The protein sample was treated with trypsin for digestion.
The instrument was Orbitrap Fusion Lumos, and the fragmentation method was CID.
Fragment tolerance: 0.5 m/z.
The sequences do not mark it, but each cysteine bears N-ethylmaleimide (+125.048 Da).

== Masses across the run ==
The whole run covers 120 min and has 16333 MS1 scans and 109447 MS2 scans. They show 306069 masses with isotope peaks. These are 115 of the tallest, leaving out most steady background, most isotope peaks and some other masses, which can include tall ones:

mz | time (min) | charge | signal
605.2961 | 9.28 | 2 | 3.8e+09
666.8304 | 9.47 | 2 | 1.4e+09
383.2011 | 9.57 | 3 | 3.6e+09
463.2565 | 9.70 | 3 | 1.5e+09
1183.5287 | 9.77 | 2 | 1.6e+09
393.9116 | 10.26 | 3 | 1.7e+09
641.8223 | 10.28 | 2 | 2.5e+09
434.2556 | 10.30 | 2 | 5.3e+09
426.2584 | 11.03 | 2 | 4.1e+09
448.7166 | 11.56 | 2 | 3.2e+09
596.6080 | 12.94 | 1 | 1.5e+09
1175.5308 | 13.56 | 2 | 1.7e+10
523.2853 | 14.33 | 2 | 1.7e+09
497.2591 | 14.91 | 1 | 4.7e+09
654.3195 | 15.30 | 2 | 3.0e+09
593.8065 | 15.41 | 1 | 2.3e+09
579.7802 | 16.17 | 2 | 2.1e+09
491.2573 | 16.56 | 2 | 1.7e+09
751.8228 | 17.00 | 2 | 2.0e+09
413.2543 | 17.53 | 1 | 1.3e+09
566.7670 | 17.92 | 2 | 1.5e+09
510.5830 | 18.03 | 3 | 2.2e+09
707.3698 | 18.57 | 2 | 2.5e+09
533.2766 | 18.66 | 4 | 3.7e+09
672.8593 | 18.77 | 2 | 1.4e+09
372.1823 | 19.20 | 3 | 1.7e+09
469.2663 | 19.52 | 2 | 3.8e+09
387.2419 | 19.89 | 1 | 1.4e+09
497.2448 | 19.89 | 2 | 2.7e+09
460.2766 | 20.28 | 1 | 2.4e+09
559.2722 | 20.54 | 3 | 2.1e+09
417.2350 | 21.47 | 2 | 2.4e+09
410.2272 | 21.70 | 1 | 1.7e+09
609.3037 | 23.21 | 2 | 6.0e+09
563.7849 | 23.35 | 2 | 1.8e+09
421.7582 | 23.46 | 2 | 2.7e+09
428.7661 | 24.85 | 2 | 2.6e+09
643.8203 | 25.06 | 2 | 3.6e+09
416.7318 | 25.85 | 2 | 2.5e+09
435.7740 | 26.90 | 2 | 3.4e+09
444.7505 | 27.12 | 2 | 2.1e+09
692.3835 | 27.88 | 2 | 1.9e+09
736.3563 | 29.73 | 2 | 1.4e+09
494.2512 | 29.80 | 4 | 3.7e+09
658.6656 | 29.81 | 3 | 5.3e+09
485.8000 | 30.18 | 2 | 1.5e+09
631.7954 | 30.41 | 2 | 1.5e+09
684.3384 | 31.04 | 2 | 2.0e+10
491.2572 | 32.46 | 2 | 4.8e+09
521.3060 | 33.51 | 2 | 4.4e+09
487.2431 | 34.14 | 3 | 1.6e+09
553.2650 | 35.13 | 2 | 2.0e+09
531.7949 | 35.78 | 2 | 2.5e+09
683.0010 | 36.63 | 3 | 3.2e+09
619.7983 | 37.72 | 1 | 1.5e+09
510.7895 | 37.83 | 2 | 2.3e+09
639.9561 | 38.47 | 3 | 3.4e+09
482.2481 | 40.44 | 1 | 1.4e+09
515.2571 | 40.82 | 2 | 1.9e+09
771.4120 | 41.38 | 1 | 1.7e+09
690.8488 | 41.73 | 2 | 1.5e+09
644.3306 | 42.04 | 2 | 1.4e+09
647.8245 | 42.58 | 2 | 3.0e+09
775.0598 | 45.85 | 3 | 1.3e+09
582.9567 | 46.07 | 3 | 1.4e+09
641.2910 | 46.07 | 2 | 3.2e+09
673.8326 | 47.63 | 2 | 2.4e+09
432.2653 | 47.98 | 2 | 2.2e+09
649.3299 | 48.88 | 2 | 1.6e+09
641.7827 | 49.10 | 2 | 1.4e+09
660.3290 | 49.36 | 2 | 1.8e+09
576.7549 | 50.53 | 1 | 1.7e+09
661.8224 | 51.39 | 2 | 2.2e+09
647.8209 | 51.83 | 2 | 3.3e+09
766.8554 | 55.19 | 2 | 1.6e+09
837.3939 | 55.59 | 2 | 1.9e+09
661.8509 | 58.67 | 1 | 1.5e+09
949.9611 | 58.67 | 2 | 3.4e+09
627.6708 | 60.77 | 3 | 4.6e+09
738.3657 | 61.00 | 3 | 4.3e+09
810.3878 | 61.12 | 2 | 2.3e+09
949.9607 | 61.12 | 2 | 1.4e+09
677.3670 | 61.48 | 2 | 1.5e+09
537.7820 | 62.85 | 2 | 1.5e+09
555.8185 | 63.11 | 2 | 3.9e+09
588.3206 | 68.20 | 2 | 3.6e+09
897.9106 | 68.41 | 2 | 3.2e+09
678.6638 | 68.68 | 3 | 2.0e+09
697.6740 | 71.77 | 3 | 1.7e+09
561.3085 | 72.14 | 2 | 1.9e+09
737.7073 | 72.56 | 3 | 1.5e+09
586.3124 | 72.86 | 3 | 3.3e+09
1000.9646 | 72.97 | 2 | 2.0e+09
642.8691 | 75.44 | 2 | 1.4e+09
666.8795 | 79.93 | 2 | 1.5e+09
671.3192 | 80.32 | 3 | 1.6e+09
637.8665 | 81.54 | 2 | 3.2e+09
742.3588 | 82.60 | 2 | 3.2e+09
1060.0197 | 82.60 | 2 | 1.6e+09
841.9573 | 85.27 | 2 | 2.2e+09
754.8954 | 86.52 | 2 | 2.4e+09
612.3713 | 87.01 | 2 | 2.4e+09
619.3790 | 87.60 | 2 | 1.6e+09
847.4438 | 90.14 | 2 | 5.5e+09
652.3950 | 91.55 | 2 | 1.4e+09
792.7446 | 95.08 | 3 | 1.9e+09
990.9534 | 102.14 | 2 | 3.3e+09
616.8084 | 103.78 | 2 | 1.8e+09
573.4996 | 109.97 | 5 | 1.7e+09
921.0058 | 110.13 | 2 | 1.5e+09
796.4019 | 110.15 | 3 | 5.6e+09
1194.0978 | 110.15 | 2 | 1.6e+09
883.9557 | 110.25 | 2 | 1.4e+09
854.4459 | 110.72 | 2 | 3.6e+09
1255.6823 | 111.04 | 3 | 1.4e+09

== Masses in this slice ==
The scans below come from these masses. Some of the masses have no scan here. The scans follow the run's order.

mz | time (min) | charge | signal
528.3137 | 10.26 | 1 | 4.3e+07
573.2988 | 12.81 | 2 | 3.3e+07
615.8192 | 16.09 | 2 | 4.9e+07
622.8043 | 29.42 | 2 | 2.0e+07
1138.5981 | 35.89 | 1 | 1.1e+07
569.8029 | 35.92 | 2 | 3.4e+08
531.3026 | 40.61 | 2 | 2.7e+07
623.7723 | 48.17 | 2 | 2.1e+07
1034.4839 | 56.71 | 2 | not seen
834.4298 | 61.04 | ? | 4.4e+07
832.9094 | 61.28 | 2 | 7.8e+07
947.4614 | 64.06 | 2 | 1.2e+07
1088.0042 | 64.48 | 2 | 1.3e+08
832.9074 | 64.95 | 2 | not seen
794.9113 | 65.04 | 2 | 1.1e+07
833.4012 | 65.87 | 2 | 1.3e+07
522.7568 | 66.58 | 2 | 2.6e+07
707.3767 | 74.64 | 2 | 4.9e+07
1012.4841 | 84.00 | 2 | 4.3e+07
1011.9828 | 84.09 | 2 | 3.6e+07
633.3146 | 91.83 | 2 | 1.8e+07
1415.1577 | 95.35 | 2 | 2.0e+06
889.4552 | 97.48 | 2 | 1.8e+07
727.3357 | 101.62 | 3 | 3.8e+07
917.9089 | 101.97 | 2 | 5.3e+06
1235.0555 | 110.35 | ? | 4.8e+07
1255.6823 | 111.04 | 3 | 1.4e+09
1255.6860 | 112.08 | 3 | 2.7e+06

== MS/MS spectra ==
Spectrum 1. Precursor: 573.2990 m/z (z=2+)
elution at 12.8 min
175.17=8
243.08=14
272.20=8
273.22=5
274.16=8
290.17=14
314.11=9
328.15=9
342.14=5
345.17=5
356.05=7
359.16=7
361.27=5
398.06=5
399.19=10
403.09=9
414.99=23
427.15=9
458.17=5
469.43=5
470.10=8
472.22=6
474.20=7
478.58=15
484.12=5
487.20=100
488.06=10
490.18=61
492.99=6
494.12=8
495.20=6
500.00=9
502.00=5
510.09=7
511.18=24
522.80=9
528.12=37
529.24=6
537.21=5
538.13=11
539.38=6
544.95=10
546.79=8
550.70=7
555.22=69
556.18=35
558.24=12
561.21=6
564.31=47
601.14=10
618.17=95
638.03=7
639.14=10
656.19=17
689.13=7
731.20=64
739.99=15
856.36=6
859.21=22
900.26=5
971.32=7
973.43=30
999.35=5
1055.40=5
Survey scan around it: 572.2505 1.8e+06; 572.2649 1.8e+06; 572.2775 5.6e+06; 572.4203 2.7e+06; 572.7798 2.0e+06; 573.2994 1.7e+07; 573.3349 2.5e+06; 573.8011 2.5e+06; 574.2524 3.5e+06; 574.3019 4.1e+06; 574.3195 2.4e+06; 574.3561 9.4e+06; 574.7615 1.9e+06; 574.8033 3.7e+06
Identified fragments:
| m/z | ion |
|---|---|
| 175.17 | y1 |
| 290.17 | y2 |
| 398.06 | b4-17 |
| 403.09 | y3 |
| 414.99 | b4 |
| 472.22 | y4-18 |
| 487.20 | y8^2 |
| 490.18 | y4 |
| 510.09 | b5-18 |
| 511.18 | b5-17 |
| 522.80 | y9^2 |
| 528.12 | b5 |
| 529.24 | b5+i |
| 564.31 | p-18^2 |
| 601.14 | y5-17 |
| 618.17 | y5 |
| 639.14 | b6-17 |
| 656.19 | b6 |
| 731.20 | y6 |
| 856.36 | b8 |
| 859.21 | y7 |
| 971.32 | b9 |
| 973.43 | y8 |
Peptide call: TANQIQSLDR - 0.99

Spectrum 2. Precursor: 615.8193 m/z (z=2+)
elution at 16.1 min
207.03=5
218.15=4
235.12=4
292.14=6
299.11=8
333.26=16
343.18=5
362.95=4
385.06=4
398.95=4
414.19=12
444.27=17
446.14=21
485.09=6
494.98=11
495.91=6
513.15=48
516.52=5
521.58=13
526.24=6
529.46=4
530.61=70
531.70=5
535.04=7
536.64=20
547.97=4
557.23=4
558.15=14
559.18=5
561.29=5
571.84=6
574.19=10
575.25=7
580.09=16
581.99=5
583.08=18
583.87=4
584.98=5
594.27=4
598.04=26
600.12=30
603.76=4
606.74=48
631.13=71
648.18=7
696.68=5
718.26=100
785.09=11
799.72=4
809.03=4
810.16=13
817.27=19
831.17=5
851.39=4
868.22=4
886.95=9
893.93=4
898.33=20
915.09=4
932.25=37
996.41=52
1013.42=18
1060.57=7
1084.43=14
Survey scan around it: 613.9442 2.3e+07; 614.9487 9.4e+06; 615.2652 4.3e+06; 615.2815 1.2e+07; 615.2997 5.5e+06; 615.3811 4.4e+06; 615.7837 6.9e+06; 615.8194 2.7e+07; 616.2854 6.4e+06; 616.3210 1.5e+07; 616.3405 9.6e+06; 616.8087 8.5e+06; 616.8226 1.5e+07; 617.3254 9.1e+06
Identified fragments:
| m/z | ion |
|---|---|
| 218.15 | y2 |
| 299.11 | b3 |
| 333.26 | y3 |
| 414.19 | b4 |
| 446.14 | y4 |
| 485.09 | a5 |
| 494.98 | b5-18 |
| 513.15 | b5 |
| 530.61 | y10^2 |
| 557.23 | y5-17 |
| 574.19 | y5 |
| 580.09 | y11^2 |
| 583.08 | b6-17 |
| 600.12 | b6 |
| 606.74 | p-18^2 |
| 631.13 | y6 |
| 718.26 | y7 |
| 785.09 | b8 |
| 817.27 | y8 |
| 898.33 | b9 |
| 932.25 | y9 |
| 996.41 | b10-17 |
| 1013.42 | b10 |
| 1060.57 | y10 |
| 1084.43 | b11 |
Peptide call: AVQDVSGQIDAK - 0.99

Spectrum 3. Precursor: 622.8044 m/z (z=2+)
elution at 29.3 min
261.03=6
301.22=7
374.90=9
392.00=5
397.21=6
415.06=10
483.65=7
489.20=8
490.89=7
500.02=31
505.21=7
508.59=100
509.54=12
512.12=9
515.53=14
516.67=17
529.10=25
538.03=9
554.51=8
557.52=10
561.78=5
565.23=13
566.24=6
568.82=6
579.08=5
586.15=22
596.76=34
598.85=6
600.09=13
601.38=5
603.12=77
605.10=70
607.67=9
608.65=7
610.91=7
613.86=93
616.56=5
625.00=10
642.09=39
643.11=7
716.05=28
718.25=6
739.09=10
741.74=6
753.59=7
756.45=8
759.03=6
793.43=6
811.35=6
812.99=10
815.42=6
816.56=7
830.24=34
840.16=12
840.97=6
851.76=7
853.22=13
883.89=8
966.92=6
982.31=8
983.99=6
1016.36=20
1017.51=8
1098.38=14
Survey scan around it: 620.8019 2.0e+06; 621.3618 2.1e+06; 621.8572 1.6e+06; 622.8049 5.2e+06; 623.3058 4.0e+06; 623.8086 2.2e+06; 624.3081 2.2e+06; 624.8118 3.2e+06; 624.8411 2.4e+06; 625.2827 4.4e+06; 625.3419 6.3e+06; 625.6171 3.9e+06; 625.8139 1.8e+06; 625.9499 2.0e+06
Identified fragments:
| m/z | ion |
|---|---|
| 261.03 | y2 |
| 415.06 | b3 |
| 489.20 | y4 |
| 508.59 | y8^2 |
| 512.12 | b4-17 |
| 529.10 | b4 |
| 586.15 | y5-17 |
| 603.12 | y5 |
| 613.86 | p-18^2 |
| 642.09 | b5 |
| 643.11 | b5+i |
| 830.24 | y7 |
| 853.22 | b7-17 |
| 1016.36 | y8 |
| 1017.51 | y8+i |
| 1098.38 | b9 |
Peptide call: LDWNINNNNK - 0.99

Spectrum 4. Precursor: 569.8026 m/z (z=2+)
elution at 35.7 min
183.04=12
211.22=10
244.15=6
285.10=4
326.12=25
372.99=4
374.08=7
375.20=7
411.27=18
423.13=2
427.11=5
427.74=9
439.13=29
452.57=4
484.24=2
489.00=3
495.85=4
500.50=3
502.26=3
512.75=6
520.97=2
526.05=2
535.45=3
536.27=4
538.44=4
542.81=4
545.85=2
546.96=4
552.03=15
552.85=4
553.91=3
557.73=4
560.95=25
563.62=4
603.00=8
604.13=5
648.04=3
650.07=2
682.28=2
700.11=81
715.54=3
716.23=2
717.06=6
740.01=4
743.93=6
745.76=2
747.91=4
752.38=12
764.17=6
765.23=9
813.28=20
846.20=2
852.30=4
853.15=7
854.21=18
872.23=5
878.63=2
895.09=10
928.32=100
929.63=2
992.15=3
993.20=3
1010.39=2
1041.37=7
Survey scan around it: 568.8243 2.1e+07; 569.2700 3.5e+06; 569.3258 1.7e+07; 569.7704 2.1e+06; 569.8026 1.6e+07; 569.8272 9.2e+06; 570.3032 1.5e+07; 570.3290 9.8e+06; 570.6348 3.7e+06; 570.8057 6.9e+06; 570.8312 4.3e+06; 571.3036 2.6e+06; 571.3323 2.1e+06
Identified fragments:
| m/z | ion |
|---|---|
| 183.04 | a2 |
| 211.22 | b2 |
| 244.15 | y2 |
| 326.12 | b3 |
| 372.99 | y3 |
| 411.27 | a4 |
| 439.13 | b4 |
| 502.26 | y4 |
| 536.27 | b5 |
| 560.95 | p-18^2 |
| 682.28 | y6-18 |
| 700.11 | y6 |
| 813.28 | y7 |
| 895.09 | b8 |
| 928.32 | y8 |
| 1041.37 | y9 |
Peptide call: PIDLPTEEPK - 0.99

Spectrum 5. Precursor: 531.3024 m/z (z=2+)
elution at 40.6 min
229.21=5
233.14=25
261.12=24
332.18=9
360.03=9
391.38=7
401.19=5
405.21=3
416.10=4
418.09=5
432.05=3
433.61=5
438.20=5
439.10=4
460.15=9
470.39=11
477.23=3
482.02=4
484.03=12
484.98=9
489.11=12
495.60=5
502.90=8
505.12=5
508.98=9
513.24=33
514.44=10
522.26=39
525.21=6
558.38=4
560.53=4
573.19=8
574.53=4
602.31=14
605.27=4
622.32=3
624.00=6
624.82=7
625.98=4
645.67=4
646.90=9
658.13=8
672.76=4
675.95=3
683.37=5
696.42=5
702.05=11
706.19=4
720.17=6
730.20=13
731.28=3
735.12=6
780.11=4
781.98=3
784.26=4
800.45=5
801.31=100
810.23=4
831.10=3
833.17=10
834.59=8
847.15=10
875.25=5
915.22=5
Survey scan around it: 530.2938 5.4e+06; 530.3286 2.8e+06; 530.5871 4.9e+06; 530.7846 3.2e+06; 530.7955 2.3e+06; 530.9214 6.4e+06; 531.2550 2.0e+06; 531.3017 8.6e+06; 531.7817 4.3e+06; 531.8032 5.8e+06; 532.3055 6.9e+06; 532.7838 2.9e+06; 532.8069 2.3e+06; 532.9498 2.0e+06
Identified fragments:
| m/z | ion |
|---|---|
| 233.14 | a2 |
| 261.12 | y2 or b2 |
| 332.18 | b3 |
| 360.03 | y3 |
| 460.15 | b4 |
| 489.11 | y4 |
| 522.26 | p-18^2 |
| 573.19 | b5 |
| 602.31 | y5 |
| 702.05 | b6 |
| 730.20 | y6 |
| 731.28 | y6+i |
| 801.31 | y7 |
Peptide call: FIAQLEVNK - 0.99

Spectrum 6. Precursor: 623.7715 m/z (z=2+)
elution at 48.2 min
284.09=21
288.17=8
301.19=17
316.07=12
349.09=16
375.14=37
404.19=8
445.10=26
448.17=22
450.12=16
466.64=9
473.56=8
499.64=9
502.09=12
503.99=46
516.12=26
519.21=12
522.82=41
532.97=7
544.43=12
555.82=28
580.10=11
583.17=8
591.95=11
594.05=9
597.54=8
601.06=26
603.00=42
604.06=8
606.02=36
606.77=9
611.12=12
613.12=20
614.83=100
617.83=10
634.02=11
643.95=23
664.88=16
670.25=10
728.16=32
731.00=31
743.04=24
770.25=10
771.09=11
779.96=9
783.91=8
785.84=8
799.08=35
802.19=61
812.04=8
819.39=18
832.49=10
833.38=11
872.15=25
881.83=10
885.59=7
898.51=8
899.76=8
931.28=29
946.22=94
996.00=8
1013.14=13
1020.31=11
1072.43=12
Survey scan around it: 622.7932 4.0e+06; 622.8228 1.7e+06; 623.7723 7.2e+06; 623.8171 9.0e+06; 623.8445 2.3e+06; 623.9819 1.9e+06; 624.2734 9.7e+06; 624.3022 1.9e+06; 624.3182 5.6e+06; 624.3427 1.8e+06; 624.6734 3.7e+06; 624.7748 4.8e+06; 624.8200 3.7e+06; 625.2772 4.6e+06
Identified fragments:
| m/z | ion |
|---|---|
| 284.09 | b2-17 |
| 301.19 | b2 |
| 349.09 | y3 |
| 448.17 | b3 |
| 450.12 | y4 |
| 473.56 | y8^2 |
| 502.09 | b4-17 |
| 519.21 | b4 |
| 613.12 | y5 |
| 614.83 | p-18^2 |
| 634.02 | b5 |
| 728.16 | y6 |
| 799.08 | y7 |
| 898.51 | b7 |
| 946.22 | y8 |
| 996.00 | b8-17 |
| 1013.14 | b8 |
Peptide call: WNFADYTDSK - 0.99

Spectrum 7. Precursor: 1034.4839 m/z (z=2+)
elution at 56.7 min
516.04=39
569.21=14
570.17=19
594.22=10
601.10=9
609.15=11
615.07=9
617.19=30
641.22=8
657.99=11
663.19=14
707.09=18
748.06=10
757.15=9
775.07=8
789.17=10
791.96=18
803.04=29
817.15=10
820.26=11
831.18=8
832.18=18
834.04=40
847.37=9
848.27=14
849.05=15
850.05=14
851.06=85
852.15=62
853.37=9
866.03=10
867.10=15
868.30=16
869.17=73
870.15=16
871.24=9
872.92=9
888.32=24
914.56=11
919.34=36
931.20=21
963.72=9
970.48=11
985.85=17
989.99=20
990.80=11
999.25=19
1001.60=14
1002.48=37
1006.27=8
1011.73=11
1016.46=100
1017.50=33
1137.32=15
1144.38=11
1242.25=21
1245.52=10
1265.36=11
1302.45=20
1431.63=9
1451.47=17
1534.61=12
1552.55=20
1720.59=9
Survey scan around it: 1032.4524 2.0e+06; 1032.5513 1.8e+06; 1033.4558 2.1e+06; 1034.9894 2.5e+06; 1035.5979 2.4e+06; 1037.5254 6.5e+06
Identified fragments:
| m/z | ion |
|---|---|
| 516.04 | y5 |
| 609.15 | a6 |
| 617.19 | y6 |
| 931.20 | y9 |
| 1137.32 | b11 |
| 1144.38 | y11 |
| 1245.52 | y12 |
| 1265.36 | b12 |
| 1302.45 | y13 |
| 1431.63 | y14 |
| 1451.47 | b14 |
| 1534.61 | b15-18 |
| 1552.55 | b15 |
| 1720.59 | b17 |
Peptide call: AFSISMEGTNVQGETPASNK - 0.99

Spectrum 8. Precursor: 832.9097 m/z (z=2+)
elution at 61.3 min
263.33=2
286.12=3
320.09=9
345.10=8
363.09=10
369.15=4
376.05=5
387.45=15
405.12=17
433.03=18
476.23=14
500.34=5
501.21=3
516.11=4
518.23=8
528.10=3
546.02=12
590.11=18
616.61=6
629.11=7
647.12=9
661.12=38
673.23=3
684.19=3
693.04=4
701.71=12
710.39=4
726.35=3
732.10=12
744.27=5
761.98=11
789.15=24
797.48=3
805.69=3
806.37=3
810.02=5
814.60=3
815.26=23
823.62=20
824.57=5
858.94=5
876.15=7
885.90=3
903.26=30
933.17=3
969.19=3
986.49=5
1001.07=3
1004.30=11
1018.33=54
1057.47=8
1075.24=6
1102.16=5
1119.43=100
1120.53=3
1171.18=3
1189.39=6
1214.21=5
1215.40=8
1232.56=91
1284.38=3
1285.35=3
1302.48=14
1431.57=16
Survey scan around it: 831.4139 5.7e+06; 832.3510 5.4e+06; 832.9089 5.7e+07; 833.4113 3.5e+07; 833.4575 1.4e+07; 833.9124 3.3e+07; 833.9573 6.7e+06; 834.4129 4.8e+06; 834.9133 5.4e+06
Identified fragments:
| m/z | ion |
|---|---|
| 320.09 | b3 |
| 345.10 | y3-18 |
| 363.09 | y3 |
| 405.12 | a4 |
| 433.03 | b4 |
| 476.23 | y4 |
| 518.23 | a5 |
| 528.10 | b5-18 |
| 546.02 | b5 |
| 590.11 | y5 |
| 616.61 | y12^2 |
| 629.11 | b6-18 |
| 647.12 | b6 |
| 661.12 | y6 |
| 673.23 | y13^2 |
| 701.71 | y14^2 |
| 732.10 | y7 |
| 744.27 | b7-18 |
| 761.98 | b7 |
| 789.15 | y8 |
| 823.62 | p-18^2 |
| 876.15 | b8 |
| 903.26 | y9 |
| 933.17 | b9 |
| 986.49 | b10-18 |
| 1004.30 | b10 |
| 1018.33 | y10 |
| 1057.47 | b11-18 |
| 1075.24 | b11 |
| 1119.43 | y11 |
| 1120.53 | y11+i |
| 1189.39 | b12 |
| 1215.40 | y12-17 |
| 1232.56 | y12 |
| 1284.38 | b13-18 |
| 1302.48 | b13 |
| 1431.57 | b14 |
Peptide call: FDGILTDNGAANLESK - 0.99

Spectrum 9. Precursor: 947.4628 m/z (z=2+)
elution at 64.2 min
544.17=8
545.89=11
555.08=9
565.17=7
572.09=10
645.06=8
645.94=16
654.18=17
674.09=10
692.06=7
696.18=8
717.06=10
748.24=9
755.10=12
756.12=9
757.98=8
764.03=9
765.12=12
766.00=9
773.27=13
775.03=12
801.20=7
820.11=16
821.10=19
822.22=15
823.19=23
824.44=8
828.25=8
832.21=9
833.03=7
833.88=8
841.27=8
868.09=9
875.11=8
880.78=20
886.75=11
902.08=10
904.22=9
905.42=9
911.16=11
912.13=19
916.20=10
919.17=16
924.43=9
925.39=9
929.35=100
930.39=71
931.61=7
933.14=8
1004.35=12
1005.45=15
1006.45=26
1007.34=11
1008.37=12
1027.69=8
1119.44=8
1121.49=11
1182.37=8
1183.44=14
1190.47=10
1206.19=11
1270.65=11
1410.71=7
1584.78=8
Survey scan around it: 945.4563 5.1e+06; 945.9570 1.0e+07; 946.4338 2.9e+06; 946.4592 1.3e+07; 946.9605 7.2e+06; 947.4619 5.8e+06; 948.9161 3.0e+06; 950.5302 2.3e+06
Identified fragments: none made
Peptide call: no peptide assigned

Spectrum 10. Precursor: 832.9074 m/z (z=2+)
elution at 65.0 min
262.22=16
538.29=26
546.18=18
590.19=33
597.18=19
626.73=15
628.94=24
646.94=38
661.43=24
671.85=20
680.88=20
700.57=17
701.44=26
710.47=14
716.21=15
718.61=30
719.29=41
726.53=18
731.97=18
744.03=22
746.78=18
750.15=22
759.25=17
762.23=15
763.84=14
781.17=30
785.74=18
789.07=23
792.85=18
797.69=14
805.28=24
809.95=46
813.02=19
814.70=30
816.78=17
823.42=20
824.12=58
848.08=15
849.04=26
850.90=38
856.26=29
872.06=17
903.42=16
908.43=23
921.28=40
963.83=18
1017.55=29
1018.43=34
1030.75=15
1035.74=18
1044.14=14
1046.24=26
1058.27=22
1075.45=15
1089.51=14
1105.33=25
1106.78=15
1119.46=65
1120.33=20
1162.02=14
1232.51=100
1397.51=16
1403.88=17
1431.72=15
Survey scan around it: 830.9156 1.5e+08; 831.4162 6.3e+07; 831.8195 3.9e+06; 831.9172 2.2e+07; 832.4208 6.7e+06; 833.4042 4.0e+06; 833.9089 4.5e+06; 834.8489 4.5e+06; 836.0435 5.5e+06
The same precursor as scan 8, but 4 min later. The peaks in common include scan 8's b7, b11, b14, y5, y9, y10, y11 and y12.
Identified fragments:
| m/z | ion |
|---|---|
| 546.18 | b5 |
| 590.19 | y5 |
| 759.25 | y15^2 |
| 762.23 | b7 |
| 824.12 | p-18^2 |
| 903.42 | y9 |
| 1018.43 | y10 |
| 1075.45 | b11 |
| 1119.46 | y11 |
| 1120.33 | y11+i |
| 1232.51 | y12 |
| 1431.72 | b14 |
Peptide call: FDGILTDNGAANLESK - 0.99

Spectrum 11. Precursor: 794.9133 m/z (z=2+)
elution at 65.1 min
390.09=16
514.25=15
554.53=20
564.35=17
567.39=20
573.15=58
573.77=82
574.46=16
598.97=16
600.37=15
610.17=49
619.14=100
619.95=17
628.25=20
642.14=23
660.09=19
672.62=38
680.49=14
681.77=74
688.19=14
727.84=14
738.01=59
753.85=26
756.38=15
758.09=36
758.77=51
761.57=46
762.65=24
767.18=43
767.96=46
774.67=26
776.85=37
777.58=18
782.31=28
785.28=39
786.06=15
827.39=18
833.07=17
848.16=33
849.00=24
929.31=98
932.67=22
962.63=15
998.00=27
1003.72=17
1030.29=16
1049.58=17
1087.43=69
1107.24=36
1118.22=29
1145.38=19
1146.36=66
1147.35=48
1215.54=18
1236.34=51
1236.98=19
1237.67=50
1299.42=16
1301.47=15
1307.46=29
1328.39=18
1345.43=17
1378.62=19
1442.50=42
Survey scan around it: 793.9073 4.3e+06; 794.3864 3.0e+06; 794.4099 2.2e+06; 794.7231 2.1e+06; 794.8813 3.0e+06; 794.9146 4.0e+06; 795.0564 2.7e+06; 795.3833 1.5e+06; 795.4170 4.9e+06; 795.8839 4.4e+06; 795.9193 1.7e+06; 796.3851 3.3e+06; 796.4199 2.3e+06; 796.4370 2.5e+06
Identified fragments:
| m/z | ion |
|---|---|
| 390.09 | y3 |
| 642.14 | b6-18 |
| 660.09 | b6 |
| 681.77 | y12^2 |
| 929.31 | y8 |
| 1030.29 | y9 |
| 1087.43 | y10 |
| 1215.54 | y11 |
| 1328.39 | b12 |
| 1345.43 | y12-17 |
| 1442.50 | b13 |
Peptide call: ILFQGTPEELAENK - 0.99

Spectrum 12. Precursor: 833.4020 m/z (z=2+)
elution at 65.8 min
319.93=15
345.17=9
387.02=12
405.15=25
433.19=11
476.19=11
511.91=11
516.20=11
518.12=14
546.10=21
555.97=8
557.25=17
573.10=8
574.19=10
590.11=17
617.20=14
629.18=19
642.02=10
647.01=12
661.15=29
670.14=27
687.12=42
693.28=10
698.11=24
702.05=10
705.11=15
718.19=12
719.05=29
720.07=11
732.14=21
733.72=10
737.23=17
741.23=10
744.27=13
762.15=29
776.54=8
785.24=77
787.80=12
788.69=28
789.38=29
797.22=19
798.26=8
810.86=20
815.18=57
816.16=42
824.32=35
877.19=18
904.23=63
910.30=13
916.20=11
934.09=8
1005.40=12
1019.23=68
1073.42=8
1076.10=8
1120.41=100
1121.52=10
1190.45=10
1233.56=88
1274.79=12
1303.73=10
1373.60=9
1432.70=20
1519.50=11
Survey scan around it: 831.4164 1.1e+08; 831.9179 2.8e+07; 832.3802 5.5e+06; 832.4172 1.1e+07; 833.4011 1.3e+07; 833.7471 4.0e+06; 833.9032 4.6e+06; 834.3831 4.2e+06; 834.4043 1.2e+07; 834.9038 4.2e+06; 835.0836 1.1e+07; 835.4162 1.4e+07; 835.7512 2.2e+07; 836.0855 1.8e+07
Compared with scan 8, this peptide measures about 0.98 Da heavier. Shared peaks include scan 8's b3, b5, b6, b7, y4, y5, y6 and y7.
Identified fragments:
| m/z | ion |
|---|---|
| 319.93 | b3 |
| 476.19 | y4 |
| 518.12 | a5 |
| 546.10 | b5 |
| 573.10 | y5-17 |
| 590.11 | y5 |
| 617.20 | y12^2 |
| 629.18 | b6-18 |
| 647.01 | b6 |
| 661.15 | y6 |
| 732.14 | y7 |
| 762.15 | b7 |
| 824.32 | p-18^2 |
| 877.19 | b8 |
| 904.23 | y9 |
| 916.20 | b9-18 |
| 934.09 | b9 |
| 1005.40 | b10 |
| 1019.23 | y10 |
| 1120.41 | y11 |
| 1121.52 | y11+i |
| 1190.45 | b12 |
| 1233.56 | y12 |
| 1519.50 | b15 |
Peptide call: FDGILTDN[Deamidated]GAANLESK - 0.99

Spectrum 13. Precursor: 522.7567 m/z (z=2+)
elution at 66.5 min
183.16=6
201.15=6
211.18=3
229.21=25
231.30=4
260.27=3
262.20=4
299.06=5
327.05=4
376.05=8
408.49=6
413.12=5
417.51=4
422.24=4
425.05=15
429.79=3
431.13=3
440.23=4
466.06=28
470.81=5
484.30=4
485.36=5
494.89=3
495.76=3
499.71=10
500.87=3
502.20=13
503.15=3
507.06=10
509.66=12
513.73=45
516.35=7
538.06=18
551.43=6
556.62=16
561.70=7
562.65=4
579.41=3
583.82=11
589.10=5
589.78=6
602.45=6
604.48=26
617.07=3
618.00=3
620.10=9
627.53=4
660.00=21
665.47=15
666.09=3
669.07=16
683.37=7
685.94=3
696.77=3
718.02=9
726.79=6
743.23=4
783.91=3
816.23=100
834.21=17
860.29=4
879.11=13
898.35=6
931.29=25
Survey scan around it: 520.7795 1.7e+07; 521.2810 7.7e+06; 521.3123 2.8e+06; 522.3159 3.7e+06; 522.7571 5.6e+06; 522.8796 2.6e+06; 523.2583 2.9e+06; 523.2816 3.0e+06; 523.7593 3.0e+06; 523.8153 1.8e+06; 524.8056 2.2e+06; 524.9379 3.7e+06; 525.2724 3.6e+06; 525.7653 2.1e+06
Identified fragments:
| m/z | ion |
|---|---|
| 376.05 | b3 |
| 425.05 | y3 |
| 466.06 | y7^2 |
| 507.06 | b4 |
| 513.73 | p-18^2 |
| 538.06 | y4 |
| 620.10 | b5 |
| 669.07 | y5 |
| 816.23 | y6 |
| 898.35 | b7 |
| 931.29 | y7 |
Peptide call: IDFMLYDK - 0.99

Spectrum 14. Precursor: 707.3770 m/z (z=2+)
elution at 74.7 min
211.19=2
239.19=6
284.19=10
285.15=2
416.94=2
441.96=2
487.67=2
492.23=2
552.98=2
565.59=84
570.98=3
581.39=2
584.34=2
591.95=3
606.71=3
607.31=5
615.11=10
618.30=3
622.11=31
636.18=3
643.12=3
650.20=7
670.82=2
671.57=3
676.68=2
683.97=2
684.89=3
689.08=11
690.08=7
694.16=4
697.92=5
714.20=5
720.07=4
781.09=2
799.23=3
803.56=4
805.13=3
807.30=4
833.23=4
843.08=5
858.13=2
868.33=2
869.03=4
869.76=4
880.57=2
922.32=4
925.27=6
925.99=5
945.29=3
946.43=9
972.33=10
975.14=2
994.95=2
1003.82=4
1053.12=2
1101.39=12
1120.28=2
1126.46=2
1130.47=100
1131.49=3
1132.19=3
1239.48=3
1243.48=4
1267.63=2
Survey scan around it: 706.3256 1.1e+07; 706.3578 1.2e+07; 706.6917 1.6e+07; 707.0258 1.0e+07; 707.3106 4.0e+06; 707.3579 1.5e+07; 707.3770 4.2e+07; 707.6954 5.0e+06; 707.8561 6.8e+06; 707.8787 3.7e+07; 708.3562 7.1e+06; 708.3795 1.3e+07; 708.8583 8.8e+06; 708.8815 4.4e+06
Identified fragments:
| m/z | ion |
|---|---|
| 284.19 | b3 |
| 565.59 | y10^2 |
| 622.11 | y11^2 |
| 694.16 | b7 |
| 720.07 | y6 |
| 807.30 | b8 |
| 833.23 | y7 |
| 922.32 | b9 |
| 945.29 | y8-17 |
| 1130.47 | y10 |
| 1131.49 | y10+i |
| 1239.48 | a12 |
| 1243.48 | y11 |
Peptide call: AVIPAELLDDETK - 0.99

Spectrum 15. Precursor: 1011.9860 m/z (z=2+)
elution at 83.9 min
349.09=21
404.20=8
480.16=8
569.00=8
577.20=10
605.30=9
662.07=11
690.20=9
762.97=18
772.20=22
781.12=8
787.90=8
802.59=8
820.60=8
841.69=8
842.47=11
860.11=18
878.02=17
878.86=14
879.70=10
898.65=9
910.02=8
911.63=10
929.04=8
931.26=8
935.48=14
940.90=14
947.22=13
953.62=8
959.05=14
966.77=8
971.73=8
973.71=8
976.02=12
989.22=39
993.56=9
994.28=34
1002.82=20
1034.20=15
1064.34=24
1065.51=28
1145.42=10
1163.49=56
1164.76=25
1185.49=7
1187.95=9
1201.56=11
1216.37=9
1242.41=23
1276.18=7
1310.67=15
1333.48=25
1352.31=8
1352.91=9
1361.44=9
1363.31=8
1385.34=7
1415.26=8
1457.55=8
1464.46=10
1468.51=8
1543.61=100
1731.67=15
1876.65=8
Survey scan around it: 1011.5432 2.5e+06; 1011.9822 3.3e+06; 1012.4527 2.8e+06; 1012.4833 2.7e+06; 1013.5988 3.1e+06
Identified fragments:
| m/z | ion |
|---|---|
| 349.09 | b3 |
| 480.16 | b4 |
| 577.20 | b5 |
| 662.07 | y5 |
| 690.20 | b6 |
| 772.20 | y14^2 |
| 860.11 | b8 |
| 947.22 | y8 |
| 989.22 | b9 |
| 1002.82 | p-18^2 |
| 1034.20 | y9 |
| 1145.42 | y10-18 |
| 1163.49 | y10 |
| 1333.48 | y12 |
| 1361.44 | b13 |
| 1457.55 | b14-18 |
| 1543.61 | y14 |
| 1731.67 | y16 |
| 1876.65 | b17 |
Peptide call: YQGMPLGIESADVNTWNK - 0.99

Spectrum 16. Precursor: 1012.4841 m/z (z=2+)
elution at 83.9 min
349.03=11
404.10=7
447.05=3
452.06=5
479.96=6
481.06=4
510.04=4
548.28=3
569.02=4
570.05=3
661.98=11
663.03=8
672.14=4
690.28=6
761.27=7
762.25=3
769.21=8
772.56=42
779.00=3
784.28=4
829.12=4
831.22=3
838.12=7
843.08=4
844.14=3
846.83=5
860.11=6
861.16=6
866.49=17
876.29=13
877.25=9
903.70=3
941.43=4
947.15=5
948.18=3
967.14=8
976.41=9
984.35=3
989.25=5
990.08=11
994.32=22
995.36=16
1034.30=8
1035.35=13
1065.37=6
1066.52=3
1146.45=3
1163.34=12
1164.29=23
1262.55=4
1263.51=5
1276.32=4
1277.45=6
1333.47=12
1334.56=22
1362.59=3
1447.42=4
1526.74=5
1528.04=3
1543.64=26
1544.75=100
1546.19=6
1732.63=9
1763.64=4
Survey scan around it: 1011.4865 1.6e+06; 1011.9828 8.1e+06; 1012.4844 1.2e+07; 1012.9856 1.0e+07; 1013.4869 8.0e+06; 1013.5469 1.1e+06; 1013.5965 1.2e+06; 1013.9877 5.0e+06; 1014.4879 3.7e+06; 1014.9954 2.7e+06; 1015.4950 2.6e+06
Identified fragments:
| m/z | ion |
|---|---|
| 349.03 | b3 |
| 447.05 | y3 |
| 452.06 | a4 |
| 479.96 | b4 |
| 548.28 | y4 |
| 672.14 | b6-18 |
| 690.28 | b6 |
| 761.27 | y6 |
| 762.25 | y6+i |
| 772.56 | y14^2 |
| 866.49 | y16^2 |
| 876.29 | y7 |
| 877.25 | y7+i |
| 989.25 | b9 |
| 1034.30 | y9 |
| 1146.45 | y10-17 |
| 1163.34 | y10 |
| 1262.55 | b12 |
| 1333.47 | y12 |
| 1543.64 | y14 |
Peptide call: YQGMPLGIESADVNTWNK isolated at M+1 - 0.80; or YQGMPLGIESADVN[Deamidated]TWNK - 0.20
Either deamidation, or the instrument picked a heavier isotope.

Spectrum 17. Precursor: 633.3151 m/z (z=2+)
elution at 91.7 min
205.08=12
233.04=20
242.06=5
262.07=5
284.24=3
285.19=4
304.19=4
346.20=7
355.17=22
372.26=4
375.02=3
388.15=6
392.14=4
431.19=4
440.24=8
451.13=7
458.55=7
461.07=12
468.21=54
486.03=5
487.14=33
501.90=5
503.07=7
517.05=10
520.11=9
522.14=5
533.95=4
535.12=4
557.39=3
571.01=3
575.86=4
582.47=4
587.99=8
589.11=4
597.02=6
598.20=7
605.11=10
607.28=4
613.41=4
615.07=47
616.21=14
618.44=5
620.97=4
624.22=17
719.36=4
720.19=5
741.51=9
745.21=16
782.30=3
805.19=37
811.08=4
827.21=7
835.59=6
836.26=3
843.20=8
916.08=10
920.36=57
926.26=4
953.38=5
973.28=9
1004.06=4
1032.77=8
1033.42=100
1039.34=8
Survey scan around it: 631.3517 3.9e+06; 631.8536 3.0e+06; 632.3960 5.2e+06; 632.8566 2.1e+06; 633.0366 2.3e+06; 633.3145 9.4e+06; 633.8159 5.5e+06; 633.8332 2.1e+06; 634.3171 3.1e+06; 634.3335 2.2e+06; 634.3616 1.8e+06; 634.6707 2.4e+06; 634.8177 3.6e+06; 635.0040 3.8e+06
Identified fragments:
| m/z | ion |
|---|---|
| 205.08 | a2 |
| 233.04 | b2 |
| 262.07 | y2 |
| 355.17 | y5^2 |
| 375.02 | y3 |
| 461.07 | b4 |
| 517.05 | y8^2 |
| 522.14 | y4 |
| 624.22 | p-18^2 |
| 805.19 | y6 |
| 920.36 | y7 |
| 1033.42 | y8 |
Peptide call: TMIDPWFIDK - 0.99

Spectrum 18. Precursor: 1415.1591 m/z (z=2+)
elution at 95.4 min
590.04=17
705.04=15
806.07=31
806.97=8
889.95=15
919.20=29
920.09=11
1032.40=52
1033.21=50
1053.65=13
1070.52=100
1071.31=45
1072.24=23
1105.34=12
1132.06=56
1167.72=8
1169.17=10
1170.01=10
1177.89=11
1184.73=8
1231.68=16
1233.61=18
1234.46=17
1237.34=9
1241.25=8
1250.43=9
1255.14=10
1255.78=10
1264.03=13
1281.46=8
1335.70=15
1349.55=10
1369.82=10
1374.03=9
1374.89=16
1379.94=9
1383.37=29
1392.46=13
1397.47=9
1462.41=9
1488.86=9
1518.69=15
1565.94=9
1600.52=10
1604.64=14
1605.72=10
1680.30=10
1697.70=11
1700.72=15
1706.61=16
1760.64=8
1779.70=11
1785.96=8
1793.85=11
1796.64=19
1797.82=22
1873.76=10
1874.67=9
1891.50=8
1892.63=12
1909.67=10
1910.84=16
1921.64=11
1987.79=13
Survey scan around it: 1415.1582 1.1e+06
Identified fragments:
| m/z | ion |
|---|---|
| 590.04 | y5 |
| 705.04 | y6 |
| 806.07 | y7 |
| 806.97 | y7+i |
| 919.20 | y8 |
| 920.09 | y8+i |
| 1032.40 | y9 |
| 1105.34 | b11-18 or y21^2 |
| 1604.64 | y15 |
| 1605.72 | y15+i |
| 1697.70 | b17 |
| 1779.70 | b18-17 |
| 1796.64 | b18 |
| 1797.82 | b18+i |
| 1892.63 | b19-17 |
| 1909.67 | b19 |
Peptide call: GFEAITSSDQSTSGSEIVLLTDGEDNR isolated at M+1 - 0.90

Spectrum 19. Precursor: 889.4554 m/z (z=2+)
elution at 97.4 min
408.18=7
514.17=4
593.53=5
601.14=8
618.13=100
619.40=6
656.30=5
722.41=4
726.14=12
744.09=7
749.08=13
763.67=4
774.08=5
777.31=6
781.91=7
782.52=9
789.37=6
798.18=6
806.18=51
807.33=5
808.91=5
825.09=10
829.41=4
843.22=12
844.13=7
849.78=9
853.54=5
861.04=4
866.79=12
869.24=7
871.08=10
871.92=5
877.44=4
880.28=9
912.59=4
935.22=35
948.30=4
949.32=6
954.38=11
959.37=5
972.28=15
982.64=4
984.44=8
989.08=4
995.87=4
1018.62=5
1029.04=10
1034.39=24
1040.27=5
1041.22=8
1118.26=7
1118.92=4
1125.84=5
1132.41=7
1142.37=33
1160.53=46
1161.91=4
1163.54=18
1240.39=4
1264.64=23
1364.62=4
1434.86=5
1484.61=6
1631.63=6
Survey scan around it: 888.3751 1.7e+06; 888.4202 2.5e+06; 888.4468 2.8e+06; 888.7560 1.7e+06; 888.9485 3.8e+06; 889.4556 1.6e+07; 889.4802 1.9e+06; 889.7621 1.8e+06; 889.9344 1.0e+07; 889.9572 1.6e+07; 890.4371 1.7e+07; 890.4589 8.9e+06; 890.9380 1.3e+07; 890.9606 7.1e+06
Identified fragments:
| m/z | ion |
|---|---|
| 408.18 | y3 |
| 514.17 | b5 |
| 601.14 | y5-17 |
| 618.13 | y5 |
| 726.14 | b7-18 |
| 744.09 | b7 |
| 749.08 | y6 |
| 782.52 | y14^2 |
| 806.18 | y7 |
| 807.33 | y7+i |
| 825.09 | b8-18 |
| 843.22 | b8 |
| 844.13 | b8+i |
| 880.28 | p-18^2 |
| 935.22 | y8 |
| 954.38 | b9-18 |
| 972.28 | b9 |
| 1029.04 | b10 |
| 1034.39 | y9 |
| 1132.41 | a11 |
| 1142.37 | b11-18 |
| 1160.53 | b11 |
| 1163.54 | y10 |
| 1264.64 | y11 |
| 1484.61 | b14 |
| 1631.63 | b15 |
Peptide call: LTEGLTEVEGMPLNFK - 0.99

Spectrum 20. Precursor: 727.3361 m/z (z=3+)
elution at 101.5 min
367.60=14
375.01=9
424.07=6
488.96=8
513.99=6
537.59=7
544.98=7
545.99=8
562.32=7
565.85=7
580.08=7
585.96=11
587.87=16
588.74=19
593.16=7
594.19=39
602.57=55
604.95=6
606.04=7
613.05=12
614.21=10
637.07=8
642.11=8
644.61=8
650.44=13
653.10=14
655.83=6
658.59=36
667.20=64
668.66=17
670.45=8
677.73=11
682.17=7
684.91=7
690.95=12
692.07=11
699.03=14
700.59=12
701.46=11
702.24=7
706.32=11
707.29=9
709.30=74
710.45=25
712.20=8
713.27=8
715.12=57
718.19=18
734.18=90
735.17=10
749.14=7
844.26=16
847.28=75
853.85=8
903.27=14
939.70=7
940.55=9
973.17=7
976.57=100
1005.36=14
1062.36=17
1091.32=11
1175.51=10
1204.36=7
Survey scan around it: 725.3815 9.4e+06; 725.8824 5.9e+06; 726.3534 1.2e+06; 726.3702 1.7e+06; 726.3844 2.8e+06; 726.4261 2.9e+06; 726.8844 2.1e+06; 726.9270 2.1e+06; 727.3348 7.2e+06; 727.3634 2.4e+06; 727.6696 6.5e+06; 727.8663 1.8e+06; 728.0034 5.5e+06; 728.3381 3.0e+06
Identified fragments:
| m/z | ion |
|---|---|
| 367.60 | y5^2 |
| 375.01 | y2 |
| 424.07 | y6^2 |
| 585.96 | b4 |
| 602.57 | b8^2 or y9^2 |
| 637.07 | y4 |
| 667.20 | b9^2 |
| 734.18 | y5 |
| 735.17 | y5+i |
| 749.14 | b5 |
| 847.28 | y6 |
| 853.85 | b12^2 |
| 903.27 | b13^2 |
| 976.57 | y7 |
| 1091.32 | b7 |
| 1204.36 | b8 |
Peptide call: WRENYCNLELPYVCK - 0.99

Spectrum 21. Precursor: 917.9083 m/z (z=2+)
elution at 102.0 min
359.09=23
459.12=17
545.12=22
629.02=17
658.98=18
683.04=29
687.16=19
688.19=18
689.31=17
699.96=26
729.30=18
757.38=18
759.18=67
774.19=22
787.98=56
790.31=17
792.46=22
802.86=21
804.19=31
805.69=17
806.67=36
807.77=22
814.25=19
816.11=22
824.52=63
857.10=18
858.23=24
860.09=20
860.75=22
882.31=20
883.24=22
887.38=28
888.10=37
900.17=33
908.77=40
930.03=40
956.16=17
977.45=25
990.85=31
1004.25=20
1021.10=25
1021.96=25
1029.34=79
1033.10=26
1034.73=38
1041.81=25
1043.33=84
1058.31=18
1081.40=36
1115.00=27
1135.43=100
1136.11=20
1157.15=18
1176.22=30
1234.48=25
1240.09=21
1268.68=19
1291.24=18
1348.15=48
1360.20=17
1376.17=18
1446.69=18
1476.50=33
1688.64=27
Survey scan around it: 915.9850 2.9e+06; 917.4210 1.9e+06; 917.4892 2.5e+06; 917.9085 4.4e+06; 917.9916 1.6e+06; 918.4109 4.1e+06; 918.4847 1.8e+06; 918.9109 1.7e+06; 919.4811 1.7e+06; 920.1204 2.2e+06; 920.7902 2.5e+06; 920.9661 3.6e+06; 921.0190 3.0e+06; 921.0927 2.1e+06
Identified fragments:
| m/z | ion |
|---|---|
| 359.09 | b3 |
| 459.12 | a4 |
| 683.04 | b6-17 |
| 804.19 | y13^2 |
| 814.25 | b7 |
| 858.23 | y7 |
| 860.75 | y14^2 |
| 908.77 | p-18^2 |
| 977.45 | b8 |
| 1004.25 | y8-17 |
| 1021.10 | y8 |
| 1135.43 | y9 |
| 1234.48 | y10 |
| 1348.15 | y11 |
| 1476.50 | y12 |
| 1688.64 | b14 |
Peptide call: NLMQNVNYNFMGMMK - 0.99

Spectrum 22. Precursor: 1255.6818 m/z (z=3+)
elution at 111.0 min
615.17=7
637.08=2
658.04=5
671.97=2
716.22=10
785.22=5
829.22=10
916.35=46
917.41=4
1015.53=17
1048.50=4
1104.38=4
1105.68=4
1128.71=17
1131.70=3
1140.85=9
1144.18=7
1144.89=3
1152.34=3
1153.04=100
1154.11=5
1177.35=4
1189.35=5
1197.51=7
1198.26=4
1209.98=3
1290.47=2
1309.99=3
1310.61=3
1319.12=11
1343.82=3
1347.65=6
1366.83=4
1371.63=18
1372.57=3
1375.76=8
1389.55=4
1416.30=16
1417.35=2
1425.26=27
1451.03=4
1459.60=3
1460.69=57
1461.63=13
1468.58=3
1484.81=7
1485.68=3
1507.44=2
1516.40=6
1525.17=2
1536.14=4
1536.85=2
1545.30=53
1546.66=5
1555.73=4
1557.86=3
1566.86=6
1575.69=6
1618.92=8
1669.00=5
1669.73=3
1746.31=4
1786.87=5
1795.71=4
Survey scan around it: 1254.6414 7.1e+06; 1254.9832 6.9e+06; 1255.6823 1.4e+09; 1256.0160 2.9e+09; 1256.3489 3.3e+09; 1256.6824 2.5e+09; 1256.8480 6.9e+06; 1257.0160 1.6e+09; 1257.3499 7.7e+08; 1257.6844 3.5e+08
Identified fragments:
| m/z | ion |
|---|---|
| 615.17 | y4 |
| 716.22 | y5 |
| 829.22 | y6 |
| 916.35 | y7 |
| 917.41 | y7+i |
| 1015.53 | y8 |
| 1104.38 | y19^2 |
| 1105.68 | b20^2 |
| 1128.71 | y9 |
| 1140.85 | b21^2 |
| 1153.04 | y20^2 |
| 1197.51 | b22^2 |
| 1319.12 | b24^2 |
| 1347.65 | b12 |
| 1371.63 | y11 |
| 1372.57 | y11+i |
| 1416.30 | b26-18^2 |
| 1425.26 | b26^2 |
| 1460.69 | b13 |
| 1461.63 | b13+i |
| 1484.81 | y12 |
| 1485.68 | y12+i |
| 1525.17 | b28^2 |
| 1545.30 | y27^2 |
| 1555.73 | y13 |
| 1557.86 | b14 |
| 1575.69 | b29^2 |
| 1618.92 | y28^2 |
| 1746.31 | b31^2 |
| 1786.87 | b32-18^2 |
Peptide call: ITVNTFPPQVHLLPPPSEELALNELVSLTCLVR - 0.99

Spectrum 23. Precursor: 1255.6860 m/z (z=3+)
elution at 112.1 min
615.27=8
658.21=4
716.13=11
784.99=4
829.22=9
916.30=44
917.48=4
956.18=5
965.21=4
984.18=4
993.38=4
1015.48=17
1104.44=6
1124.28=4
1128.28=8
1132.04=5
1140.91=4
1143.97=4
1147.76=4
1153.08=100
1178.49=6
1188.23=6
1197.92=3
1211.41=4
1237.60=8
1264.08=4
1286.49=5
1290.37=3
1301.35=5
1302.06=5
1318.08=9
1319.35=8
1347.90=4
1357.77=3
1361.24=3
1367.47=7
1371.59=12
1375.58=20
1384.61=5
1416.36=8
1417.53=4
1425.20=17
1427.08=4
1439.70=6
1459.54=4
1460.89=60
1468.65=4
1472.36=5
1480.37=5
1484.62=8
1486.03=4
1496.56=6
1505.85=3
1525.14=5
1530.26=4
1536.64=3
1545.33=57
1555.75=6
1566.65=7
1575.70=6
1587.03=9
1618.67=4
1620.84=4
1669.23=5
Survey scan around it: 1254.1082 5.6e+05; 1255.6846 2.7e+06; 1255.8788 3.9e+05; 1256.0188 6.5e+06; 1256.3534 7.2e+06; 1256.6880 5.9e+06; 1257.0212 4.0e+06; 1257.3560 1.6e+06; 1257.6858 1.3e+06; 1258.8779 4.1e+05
Same precursor as scan 22. Recurring here: that scan's y8, y11, y12, y13, y19^2, y20^2, y27^2 and y28^2.
Identified fragments:
| m/z | ion |
|---|---|
| 615.27 | y4 |
| 658.21 | b6-18 |
| 716.13 | y5 |
| 829.22 | y6 |
| 916.30 | y7 |
| 917.48 | y7+i |
| 1015.48 | y8 |
| 1104.44 | y19^2 |
| 1140.91 | b21^2 |
| 1153.08 | y20^2 |
| 1319.35 | b24^2 |
| 1371.59 | y11 |
| 1425.20 | b26^2 |
| 1460.89 | b13 |
| 1468.65 | b27^2 |
| 1484.62 | y12 |
| 1496.56 | y26^2 |
| 1525.14 | b28^2 |
| 1545.33 | y27^2 |
| 1555.75 | y13 |
| 1575.70 | b29^2 |
| 1618.67 | y28^2 |
| 1669.23 | y29^2 |
Peptide call: ITVNTFPPQVHLLPPPSEELALNELVSLTCLVR - 0.99

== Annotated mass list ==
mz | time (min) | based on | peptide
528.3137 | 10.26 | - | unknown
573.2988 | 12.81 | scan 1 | TANQIQSLDR
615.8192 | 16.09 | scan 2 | AVQDVSGQIDAK
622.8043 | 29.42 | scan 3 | LDWNINNNNK
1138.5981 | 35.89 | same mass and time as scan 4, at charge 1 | PIDLPTEEPK
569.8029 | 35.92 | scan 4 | PIDLPTEEPK
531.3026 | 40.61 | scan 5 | FIAQLEVNK
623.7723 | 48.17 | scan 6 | WNFADYTDSK
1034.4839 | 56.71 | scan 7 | AFSISMEGTNVQGETPASNK
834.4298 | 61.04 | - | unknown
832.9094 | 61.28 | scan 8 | FDGILTDNGAANLESK
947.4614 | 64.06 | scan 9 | unknown
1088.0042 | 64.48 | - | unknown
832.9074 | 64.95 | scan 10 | FDGILTDNGAANLESK
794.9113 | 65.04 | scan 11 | ILFQGTPEELAENK
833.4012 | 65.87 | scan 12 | FDGILTDN[Deamidated]GAANLESK
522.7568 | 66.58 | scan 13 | IDFMLYDK
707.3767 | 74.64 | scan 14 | AVIPAELLDDETK
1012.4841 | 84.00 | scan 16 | YQGMPLGIESADVNTWNK isolated at M+1 (uncertain)
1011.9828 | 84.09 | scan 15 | YQGMPLGIESADVNTWNK
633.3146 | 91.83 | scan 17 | TMIDPWFIDK
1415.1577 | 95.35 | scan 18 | GFEAITSSDQSTSGSEIVLLTDGEDNR isolated at M+1
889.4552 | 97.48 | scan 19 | LTEGLTEVEGMPLNFK
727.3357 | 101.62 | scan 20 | WRENYCNLELPYVCK
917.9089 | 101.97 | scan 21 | NLMQNVNYNFMGMMK
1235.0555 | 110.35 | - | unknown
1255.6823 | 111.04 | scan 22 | ITVNTFPPQVHLLPPPSEELALNELVSLTCLVR
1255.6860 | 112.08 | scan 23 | ITVNTFPPQVHLLPPPSEELALNELVSLTCLVR